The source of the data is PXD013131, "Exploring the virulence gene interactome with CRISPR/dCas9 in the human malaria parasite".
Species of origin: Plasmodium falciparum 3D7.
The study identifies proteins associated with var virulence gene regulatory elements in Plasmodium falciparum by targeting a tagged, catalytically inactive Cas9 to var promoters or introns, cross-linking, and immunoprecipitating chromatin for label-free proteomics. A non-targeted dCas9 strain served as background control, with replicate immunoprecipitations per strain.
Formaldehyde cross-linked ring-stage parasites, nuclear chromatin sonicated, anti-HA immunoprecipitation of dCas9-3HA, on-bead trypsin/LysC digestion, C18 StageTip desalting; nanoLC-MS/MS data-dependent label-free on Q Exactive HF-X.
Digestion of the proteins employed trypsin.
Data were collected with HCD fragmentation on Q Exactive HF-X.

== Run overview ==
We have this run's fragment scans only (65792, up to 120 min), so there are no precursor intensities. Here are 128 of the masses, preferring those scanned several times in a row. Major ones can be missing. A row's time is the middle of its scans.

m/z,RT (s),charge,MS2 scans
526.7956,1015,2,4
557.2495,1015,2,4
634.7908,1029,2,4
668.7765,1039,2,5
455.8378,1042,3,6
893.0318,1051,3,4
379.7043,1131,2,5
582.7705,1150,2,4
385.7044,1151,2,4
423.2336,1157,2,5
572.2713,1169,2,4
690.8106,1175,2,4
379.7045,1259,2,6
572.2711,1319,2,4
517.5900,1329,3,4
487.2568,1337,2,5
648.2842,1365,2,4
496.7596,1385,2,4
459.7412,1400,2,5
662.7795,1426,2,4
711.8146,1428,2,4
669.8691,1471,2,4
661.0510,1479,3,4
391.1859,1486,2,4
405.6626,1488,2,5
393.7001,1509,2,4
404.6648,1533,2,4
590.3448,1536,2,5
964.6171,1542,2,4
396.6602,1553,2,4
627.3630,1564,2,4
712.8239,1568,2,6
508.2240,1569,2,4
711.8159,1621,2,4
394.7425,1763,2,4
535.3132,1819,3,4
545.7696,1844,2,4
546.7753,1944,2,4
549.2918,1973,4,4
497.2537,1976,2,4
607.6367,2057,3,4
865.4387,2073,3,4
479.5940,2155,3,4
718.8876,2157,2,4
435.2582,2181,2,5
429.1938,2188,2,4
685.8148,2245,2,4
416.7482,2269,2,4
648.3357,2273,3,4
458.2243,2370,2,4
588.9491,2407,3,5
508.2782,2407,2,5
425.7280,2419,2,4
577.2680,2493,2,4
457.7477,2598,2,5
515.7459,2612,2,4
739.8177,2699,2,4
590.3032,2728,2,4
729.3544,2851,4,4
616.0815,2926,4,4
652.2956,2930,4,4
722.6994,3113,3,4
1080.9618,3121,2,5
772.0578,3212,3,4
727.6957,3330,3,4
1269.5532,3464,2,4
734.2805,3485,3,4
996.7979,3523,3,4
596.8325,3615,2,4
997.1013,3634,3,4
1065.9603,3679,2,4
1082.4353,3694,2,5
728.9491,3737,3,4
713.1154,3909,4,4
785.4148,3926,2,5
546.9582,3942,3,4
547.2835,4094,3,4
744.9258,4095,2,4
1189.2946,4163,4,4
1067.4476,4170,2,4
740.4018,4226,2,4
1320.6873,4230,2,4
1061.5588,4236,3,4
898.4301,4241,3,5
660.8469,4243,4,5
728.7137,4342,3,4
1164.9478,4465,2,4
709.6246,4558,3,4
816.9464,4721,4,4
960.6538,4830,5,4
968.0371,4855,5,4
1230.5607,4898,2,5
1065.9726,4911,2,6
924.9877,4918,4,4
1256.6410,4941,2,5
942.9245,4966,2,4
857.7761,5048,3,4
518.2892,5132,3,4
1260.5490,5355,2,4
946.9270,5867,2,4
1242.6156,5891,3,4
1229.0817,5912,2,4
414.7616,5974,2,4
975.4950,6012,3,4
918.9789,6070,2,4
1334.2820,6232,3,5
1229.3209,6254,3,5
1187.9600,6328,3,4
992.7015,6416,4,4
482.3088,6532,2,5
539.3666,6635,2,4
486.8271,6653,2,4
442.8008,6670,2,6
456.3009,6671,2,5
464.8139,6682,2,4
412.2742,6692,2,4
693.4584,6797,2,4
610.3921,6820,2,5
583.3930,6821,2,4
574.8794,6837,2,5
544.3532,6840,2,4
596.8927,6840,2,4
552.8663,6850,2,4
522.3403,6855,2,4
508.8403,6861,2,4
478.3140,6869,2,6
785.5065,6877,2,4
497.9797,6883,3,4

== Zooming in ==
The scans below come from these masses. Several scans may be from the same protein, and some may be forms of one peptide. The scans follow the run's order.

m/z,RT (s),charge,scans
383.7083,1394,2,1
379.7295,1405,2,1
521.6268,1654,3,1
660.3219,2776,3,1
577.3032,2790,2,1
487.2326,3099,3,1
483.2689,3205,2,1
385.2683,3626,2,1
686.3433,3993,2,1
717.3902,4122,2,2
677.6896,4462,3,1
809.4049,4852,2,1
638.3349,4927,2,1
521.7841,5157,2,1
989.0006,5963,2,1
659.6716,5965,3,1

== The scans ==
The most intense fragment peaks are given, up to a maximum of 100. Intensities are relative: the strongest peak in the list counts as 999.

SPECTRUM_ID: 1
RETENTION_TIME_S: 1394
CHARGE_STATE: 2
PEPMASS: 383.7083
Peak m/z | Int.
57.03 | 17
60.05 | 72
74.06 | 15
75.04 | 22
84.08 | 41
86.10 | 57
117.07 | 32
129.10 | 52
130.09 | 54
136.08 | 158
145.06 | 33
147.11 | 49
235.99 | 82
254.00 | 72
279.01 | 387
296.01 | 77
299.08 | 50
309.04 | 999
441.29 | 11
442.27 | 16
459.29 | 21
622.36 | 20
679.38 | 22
Candidates, best first:
  SGYQALK, 0.99
Annotated peaks:
  60.05 a(1)
  84.08 K-17 immonium
  86.10 L/I immonium
  117.07 a(2)
  129.10 y(1)-18
  130.09 y(1)-17
  136.08 Y immonium
  145.06 b(2)
  147.11 y(1)
  442.27 y(4)-17
  459.29 y(4)
  622.36 y(5)
  679.38 y(6)

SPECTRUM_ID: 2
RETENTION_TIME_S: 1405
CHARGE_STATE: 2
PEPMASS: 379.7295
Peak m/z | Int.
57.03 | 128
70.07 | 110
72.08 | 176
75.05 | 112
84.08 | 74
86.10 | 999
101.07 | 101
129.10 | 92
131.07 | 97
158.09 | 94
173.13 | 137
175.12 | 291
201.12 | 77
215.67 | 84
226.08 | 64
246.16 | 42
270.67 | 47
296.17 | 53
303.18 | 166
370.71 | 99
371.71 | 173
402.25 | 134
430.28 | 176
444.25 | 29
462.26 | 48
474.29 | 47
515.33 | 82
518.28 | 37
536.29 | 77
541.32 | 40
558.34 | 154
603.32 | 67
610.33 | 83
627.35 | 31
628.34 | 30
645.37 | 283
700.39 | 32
Candidates, best first:
  ISQALAR, 0.99
Annotated peaks:
  86.10 L/I immonium
  101.07 Q immonium
  158.09 y(1)-17
  173.13 a(2)
  175.12 y(1)
  201.12 b(2)
  246.16 y(2)
  430.28 y(4)
  541.32 y(5)-17
  558.34 y(5)
  627.35 y(6)-18
  628.34 y(6)-17
  645.37 y(6)

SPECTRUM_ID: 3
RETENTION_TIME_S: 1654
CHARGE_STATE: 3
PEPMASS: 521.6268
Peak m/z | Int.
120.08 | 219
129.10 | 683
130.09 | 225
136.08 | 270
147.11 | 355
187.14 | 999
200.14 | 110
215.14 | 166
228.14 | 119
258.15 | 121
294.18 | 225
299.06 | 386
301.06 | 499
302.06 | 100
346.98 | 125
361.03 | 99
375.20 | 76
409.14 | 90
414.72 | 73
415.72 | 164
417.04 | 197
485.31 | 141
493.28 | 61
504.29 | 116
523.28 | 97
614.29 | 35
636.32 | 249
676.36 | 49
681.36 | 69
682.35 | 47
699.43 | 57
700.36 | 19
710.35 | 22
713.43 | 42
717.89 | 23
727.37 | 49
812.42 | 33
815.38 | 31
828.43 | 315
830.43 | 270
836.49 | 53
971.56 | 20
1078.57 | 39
Candidates, best first:
  KENNQIHTLPIQK, 0.99
Annotated peaks:
  129.10 y(1)-18
  130.09 y(1)-17
  147.11 y(1)
  258.15 b(2)
  485.31 y(4)
  614.29 b(5)
  699.43 y(6)
  710.35 b(6)-17
  717.89 y(12)(2+)
  727.37 b(6)
  1078.57 b(9)

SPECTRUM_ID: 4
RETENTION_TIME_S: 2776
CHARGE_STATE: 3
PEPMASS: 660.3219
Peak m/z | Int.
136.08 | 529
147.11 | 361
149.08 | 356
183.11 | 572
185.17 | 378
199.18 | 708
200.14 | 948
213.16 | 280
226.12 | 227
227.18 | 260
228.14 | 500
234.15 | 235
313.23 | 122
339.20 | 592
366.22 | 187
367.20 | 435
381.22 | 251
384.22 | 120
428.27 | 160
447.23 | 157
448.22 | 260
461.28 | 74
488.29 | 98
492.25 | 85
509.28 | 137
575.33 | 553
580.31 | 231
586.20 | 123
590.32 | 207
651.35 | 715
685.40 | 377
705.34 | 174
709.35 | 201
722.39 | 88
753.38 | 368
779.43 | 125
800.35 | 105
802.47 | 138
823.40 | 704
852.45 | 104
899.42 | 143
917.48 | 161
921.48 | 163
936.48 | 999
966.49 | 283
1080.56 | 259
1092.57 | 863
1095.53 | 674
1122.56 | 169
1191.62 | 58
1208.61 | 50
Candidates, best first:
  DKTYEYVYDNLSANRK, 0.90
Annotated peaks:
  136.08 Y immonium
  147.11 y(1)
  226.12 b(2)-18
  488.29 y(4)
  575.33 y(5)
  800.35 b(6)
  899.42 b(7)
  917.48 y(8)
  1080.56 y(9)

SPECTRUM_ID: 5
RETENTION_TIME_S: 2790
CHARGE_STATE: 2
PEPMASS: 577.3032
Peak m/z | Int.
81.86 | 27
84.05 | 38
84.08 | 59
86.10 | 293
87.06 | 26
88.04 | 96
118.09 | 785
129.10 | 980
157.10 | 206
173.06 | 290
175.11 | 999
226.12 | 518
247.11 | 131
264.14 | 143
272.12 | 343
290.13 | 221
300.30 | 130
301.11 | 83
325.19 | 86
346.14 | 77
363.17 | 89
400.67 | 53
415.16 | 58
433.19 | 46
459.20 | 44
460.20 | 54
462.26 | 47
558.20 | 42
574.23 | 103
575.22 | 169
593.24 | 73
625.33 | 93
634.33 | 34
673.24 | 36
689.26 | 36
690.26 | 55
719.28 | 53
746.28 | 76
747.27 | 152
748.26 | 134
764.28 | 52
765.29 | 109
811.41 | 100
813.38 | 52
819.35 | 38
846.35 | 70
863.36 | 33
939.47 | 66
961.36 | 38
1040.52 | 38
Candidates, best first:
  ITQWYVSTR, 0.90
Annotated peaks:
  84.05 Q-17 immonium
  86.10 L/I immonium
  325.19 b(3)-18
  462.26 y(4)
  625.33 y(5)
  811.41 y(6)
  939.47 y(7)
  1040.52 y(8)

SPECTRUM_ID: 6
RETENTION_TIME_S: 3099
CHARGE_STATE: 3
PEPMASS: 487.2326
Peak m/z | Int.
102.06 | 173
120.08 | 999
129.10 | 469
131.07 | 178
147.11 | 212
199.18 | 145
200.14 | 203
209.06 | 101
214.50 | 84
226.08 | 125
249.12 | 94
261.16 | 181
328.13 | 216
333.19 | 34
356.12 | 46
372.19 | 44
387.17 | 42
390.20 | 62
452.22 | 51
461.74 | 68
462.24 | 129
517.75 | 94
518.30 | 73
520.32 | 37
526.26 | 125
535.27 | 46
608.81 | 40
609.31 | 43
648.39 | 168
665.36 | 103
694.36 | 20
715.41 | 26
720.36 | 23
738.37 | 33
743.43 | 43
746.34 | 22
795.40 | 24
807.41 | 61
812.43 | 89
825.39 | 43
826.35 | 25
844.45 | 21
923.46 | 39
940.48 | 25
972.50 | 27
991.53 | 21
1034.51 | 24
Candidates, best first:
  ENFEQFFKENK, 0.99
Annotated peaks:
  102.06 a(1)
  120.08 F immonium
  129.10 y(1)-18
  147.11 y(1)
  226.08 b(2)-18
  261.16 y(2)
  333.19 y(5)(2+)
  372.19 y(3)-18
  390.20 y(3)
  461.74 y(7)-18(2+)
  462.24 y(7)-17(2+)
  518.30 y(4)
  526.26 y(8)-18(2+)
  535.27 y(8)(2+)
  608.81 y(9)(2+)
  609.31 y(9)(2+) 13C
  665.36 y(5)
  795.40 y(6)-17
  812.43 y(6)
  923.46 y(7)-17
  940.48 y(7)

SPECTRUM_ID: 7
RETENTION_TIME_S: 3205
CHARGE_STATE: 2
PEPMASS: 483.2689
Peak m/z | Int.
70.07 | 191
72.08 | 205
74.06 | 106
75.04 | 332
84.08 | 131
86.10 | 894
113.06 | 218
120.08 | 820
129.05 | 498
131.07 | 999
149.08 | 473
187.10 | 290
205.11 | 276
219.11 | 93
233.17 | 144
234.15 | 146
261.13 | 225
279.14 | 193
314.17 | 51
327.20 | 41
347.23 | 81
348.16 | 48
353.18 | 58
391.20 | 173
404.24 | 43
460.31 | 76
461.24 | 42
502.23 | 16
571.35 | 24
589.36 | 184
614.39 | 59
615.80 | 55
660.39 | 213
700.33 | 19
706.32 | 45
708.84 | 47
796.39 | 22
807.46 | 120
Candidates, best first:
  GTFAEILSK, 0.99
Annotated peaks:
  74.06 T immonium
  84.08 K-17 immonium
  86.10 L/I immonium
  120.08 F immonium
  234.15 y(2)
  314.17 internal AEI
  347.23 y(3)
  348.16 internal FAE
  404.24 y(7)(2+)
  460.31 y(4)
  461.24 internal FAEI
  571.35 y(5)-18
  589.36 y(5)
  660.39 y(6)
  807.46 y(7)

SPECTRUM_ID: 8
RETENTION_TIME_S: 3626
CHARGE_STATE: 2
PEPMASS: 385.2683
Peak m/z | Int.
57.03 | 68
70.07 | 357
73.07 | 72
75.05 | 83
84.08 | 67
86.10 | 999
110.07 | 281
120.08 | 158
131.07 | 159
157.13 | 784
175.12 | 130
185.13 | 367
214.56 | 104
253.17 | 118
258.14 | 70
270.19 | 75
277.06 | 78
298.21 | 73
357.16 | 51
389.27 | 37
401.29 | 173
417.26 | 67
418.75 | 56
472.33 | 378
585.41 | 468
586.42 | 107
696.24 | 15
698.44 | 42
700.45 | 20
Candidates, best first:
  ALLAILR, 0.90
Annotated peaks:
  86.10 L/I immonium
  157.13 a(2)
  175.12 y(1)
  185.13 b(2)
  270.19 y(2)-18
  298.21 b(3)
  401.29 y(3)
  472.33 y(4)
  585.41 y(5)

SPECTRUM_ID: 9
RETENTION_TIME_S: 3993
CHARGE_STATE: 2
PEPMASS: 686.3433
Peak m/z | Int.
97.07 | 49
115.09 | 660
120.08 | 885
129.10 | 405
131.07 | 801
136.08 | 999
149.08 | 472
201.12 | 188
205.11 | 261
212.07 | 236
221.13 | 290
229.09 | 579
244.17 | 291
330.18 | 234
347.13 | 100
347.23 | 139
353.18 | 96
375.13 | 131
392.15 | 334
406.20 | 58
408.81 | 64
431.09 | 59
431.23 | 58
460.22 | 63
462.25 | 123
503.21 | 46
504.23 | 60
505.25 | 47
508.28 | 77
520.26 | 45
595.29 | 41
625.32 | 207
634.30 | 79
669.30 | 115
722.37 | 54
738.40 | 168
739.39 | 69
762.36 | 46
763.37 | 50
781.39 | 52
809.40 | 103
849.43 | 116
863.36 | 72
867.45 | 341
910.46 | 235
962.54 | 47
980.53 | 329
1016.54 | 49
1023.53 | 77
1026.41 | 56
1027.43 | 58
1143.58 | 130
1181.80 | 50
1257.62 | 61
Candidates, best first:
  NNYLEIYDLSK, 0.99
Annotated peaks:
  129.10 y(1)-18
  136.08 Y immonium
  212.07 b(2)-17
  229.09 b(2)
  347.23 y(3)
  375.13 b(3)-17
  392.15 b(3)
  462.25 y(4)
  505.25 b(4)
  625.32 y(5)
  738.40 y(6)
  849.43 y(7)-18
  867.45 y(7)
  962.54 y(8)-18
  980.53 y(8)
  1143.58 y(9)
  1257.62 y(10)

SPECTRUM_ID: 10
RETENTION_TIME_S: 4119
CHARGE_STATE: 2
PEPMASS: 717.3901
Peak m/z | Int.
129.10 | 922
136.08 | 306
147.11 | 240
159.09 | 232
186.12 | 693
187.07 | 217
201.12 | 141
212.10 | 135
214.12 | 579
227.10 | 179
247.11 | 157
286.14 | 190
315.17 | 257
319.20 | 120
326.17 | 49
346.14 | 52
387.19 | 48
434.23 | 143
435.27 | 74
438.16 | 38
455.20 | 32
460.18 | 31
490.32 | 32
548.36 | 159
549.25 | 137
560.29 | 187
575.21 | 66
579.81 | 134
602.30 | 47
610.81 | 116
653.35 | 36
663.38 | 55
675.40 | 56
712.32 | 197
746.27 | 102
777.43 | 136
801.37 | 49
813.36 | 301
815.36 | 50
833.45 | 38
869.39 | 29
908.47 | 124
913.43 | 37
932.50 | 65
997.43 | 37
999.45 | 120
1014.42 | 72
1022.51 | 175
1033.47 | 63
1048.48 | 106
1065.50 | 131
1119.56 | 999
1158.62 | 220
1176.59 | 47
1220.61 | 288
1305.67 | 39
Candidates, best first:
  KFPEVDDLIMVK, 0.90
Annotated peaks:
  129.10 y(1)-18
  147.11 y(1)
  490.32 y(4)
  579.81 y(10)(2+)
  653.35 y(11)(2+)
  833.45 y(7)
  1158.62 y(10)
  1305.67 y(11)
Likely co-fragmented peptide: NVTPNMNDLFIR, charge 2, m/z 717.36; its peaks: b(2) 214.12, b(3) 315.17, y(3) 435.27, y(4) 548.36, y(5) 663.38, y(6) 777.43, y(7) 908.47, y(8) 1022.51, y(9) 1119.56, y(10) 1220.61

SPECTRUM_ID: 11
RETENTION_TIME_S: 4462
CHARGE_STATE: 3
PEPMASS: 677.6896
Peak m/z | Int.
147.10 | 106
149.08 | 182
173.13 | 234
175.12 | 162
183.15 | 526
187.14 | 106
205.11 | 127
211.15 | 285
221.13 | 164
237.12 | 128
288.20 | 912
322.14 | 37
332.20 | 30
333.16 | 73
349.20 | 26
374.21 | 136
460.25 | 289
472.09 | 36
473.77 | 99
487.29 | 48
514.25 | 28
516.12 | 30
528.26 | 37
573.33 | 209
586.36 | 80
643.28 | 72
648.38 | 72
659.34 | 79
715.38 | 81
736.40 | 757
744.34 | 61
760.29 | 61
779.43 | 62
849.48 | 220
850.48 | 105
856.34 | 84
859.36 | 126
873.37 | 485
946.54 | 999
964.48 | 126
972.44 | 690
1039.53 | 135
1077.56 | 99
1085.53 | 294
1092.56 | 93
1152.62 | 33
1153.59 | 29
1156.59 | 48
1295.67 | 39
Candidates, best first:
  IYNHDTEVLPIYLGDLR, 0.99
Annotated peaks:
  175.12 y(1)
  183.15 internal LP-28
  211.15 internal LP
  288.20 y(2)
  322.14 b(5)(2+)
  374.21 internal PIY
  460.25 y(4)
  473.77 y(8)(2+)
  528.26 b(4)
  573.33 y(5)
  643.28 b(5)
  736.40 y(6)
  744.34 b(6)
  849.48 y(7)
  856.34 b(7)-17
  873.37 b(7)
  946.54 y(8)
  972.44 b(8)
  1085.53 b(9)
  1295.67 b(11)

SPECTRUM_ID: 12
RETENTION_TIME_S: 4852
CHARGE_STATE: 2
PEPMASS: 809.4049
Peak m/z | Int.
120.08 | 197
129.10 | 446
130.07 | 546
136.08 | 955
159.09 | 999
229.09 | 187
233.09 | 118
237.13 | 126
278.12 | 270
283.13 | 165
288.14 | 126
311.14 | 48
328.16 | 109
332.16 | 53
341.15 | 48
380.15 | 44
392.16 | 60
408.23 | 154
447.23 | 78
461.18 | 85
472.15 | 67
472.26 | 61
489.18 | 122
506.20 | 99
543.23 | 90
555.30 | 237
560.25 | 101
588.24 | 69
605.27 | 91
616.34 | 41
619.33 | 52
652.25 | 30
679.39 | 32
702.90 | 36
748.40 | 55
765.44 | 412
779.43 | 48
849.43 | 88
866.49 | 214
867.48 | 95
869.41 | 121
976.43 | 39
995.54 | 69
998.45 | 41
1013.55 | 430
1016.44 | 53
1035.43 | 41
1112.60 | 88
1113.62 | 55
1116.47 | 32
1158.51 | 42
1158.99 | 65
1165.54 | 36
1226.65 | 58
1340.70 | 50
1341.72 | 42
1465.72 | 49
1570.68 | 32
Candidates, best first:
  YNNNVFTPIFNFK, 0.99
Annotated peaks:
  120.08 F immonium
  129.10 y(1)-18
  136.08 Y immonium
  229.09 internal NN
  278.12 b(2)
  328.16 internal NNV
  392.16 b(3)
  408.23 y(3)
  472.26 internal PIFN
  489.18 b(4)-17
  506.20 b(4)
  555.30 y(4)
  588.24 b(5)-17
  605.27 b(5)
  619.33 internal PIFNF
  748.40 y(6)-17
  765.44 y(6)
  866.49 y(7)
  995.54 y(8)-18
  1013.55 y(8)
  1226.65 y(10)
  1340.70 y(11)

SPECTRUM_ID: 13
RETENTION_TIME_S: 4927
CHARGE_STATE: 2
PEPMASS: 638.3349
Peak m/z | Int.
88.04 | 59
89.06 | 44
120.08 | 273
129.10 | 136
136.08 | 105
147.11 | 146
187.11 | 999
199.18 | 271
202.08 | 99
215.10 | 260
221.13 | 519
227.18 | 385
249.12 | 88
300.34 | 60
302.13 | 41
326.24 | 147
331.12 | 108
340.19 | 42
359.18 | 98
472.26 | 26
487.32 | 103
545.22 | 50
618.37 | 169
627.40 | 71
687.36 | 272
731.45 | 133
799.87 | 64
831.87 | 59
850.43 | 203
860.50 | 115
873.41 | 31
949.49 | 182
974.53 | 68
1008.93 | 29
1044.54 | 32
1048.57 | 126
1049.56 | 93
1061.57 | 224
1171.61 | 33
Candidates, best first:
  DVSNEIMNIIK, 0.99
Annotated peaks:
  88.04 a(1)
  129.10 y(1)-18
  147.11 y(1)
  187.11 a(2)
  199.18 internal II-28
  202.08 internal SN
  215.10 b(2)
  227.18 internal II
  302.13 b(3)
  331.12 internal SNE
  359.18 internal IMN
  472.26 internal IMNI
  487.32 y(4)
  545.22 b(5)
  618.37 y(5)
  731.45 y(6)
  860.50 y(7)
  974.53 y(8)
  1044.54 y(9)-17
  1061.57 y(9)

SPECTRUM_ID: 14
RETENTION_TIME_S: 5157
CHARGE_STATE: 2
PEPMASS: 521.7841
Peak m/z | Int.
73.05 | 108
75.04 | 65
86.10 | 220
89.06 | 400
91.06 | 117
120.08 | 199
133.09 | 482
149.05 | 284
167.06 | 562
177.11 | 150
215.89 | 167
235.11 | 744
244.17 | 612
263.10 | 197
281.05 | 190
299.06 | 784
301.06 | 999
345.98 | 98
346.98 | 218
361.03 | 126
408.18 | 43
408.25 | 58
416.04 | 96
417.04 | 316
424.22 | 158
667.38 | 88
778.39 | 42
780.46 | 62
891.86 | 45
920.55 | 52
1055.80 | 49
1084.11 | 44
Candidates, best first:
  DFLFYIPK, 0.45
Annotated peaks:
  86.10 L/I immonium
  120.08 F immonium
  235.11 a(2)
  244.17 y(2)
  263.10 b(2)
  424.22 internal LFY
  667.38 y(5)
  780.46 y(6)

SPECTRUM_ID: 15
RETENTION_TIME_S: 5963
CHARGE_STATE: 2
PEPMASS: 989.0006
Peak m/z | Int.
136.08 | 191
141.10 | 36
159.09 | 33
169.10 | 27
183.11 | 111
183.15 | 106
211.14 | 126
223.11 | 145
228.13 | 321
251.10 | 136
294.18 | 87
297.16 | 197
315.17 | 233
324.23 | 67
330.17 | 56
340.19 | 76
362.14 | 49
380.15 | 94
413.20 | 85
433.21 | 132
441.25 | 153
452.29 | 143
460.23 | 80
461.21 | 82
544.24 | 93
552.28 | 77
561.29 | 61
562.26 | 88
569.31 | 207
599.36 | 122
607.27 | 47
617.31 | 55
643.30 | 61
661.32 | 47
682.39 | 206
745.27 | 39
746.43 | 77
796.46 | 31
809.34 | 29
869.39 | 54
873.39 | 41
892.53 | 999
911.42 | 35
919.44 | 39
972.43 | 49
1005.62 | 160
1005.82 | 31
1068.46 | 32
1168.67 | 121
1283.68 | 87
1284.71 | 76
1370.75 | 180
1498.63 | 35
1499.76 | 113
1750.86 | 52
Candidates, best first:
  LNSYESDYIPIIQFFK, 0.99
Annotated peaks:
  136.08 Y immonium
  183.15 internal IP-28
  211.14 internal IP
  223.11 internal SY-28
  228.13 b(2)
  251.10 internal SY
  294.18 y(2)
  297.16 b(3)-18
  315.17 b(3)
  324.23 internal IPI
  380.15 internal SYE
  441.25 y(3)
  452.29 internal PIIQ
  461.21 b(4)-17
  552.28 y(4)-17
  569.31 y(4)
  599.36 internal PIIQF
  607.27 b(5)
  682.39 y(5)
  746.43 internal PIIQFF
  809.34 b(7)
  892.53 y(7)
  1005.62 y(8)
  1068.46 b(9)-17
  1168.67 y(9)
  1283.68 y(10)
  1370.75 y(11)

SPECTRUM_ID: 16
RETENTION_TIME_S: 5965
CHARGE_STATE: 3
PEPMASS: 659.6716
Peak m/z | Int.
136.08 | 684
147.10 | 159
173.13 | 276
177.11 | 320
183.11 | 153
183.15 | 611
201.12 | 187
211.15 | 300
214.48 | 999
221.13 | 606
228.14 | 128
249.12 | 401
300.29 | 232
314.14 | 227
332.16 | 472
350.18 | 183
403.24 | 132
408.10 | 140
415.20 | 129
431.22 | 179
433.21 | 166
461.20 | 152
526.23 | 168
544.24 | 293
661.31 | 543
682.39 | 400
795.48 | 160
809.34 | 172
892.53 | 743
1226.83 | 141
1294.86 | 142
The same neutral mass as scan 15, in a different charge state and at about the same time. The peaks in common include scan 15's b(2), b(7), y(5) and y(7).
Candidates, best first:
  LNSYESDYIPIIQFFK, 0.90
Annotated peaks:
  136.08 Y immonium
  221.13 y(3)(2+)
  228.14 b(2)
  461.20 b(4)-17
  682.39 y(5)
  795.48 y(6)
  809.34 b(7)
  892.53 y(7)

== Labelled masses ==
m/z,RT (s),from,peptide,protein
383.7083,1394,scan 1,SGYQALK,DNA helicase (Q8IC16)
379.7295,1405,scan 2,ISQALAR,DNA helicase (Q8IC16)
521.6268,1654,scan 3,KENNQIHTLPIQK,"Stomatin-like protein, putative (O77376)"
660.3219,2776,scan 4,DKTYEYVYDNLSANRK,Uncharacterized protein (Q8ILY8)
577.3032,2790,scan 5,ITQWYVSTR,DNA helicase (Q8IC16)
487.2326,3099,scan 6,ENFEQFFKENK,2-oxoisovalerate dehydrogenase subunit alpha (Q8IEJ6)
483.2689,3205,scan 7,GTFAEILSK,GAK
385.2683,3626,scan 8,ALLAILR,DNA helicase (Q8IC16)
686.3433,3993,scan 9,NNYLEIYDLSK,"Serpentine receptor, putative (Q8II53)"
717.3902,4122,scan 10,KFPEVDDLIMVK,eIF2alpha
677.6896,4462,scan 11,IYNHDTEVLPIYLGDLR,DNA helicase (Q8IC16)
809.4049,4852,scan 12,YNNNVFTPIFNFK,Uncharacterized protein (Q8ILY8)
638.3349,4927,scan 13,DVSNEIMNIIK,DNA helicase (Q8IC16)
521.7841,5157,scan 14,DFLFYIPK (only a guess),"Serpentine receptor, putative (Q8II53), if the peptide is right"
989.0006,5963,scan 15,LNSYESDYIPIIQFFK,GAK
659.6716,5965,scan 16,LNSYESDYIPIIQFFK,GAK

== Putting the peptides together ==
- Scans 1, 2, 5, 8, 11 and 13: 6 peptides of DNA helicase (PF3D7_0705400, Q8IC16). These scans cover residues 62-78, 342-348, 652-660, 681-694 and 731-741 of its 821 residues.
- Scans 4 and 12: 2 peptides of Uncharacterized protein (PF3D7_1410700, Q8ILY8). These scans cover residues 255-283 of its 334 residues.
- Scans 7, 15 and 16: 2 peptides of GTP:AMP phosphotransferase (GAK, Q8I1T1). These scans cover residues 14-22 and 179-194 of its 229 residues.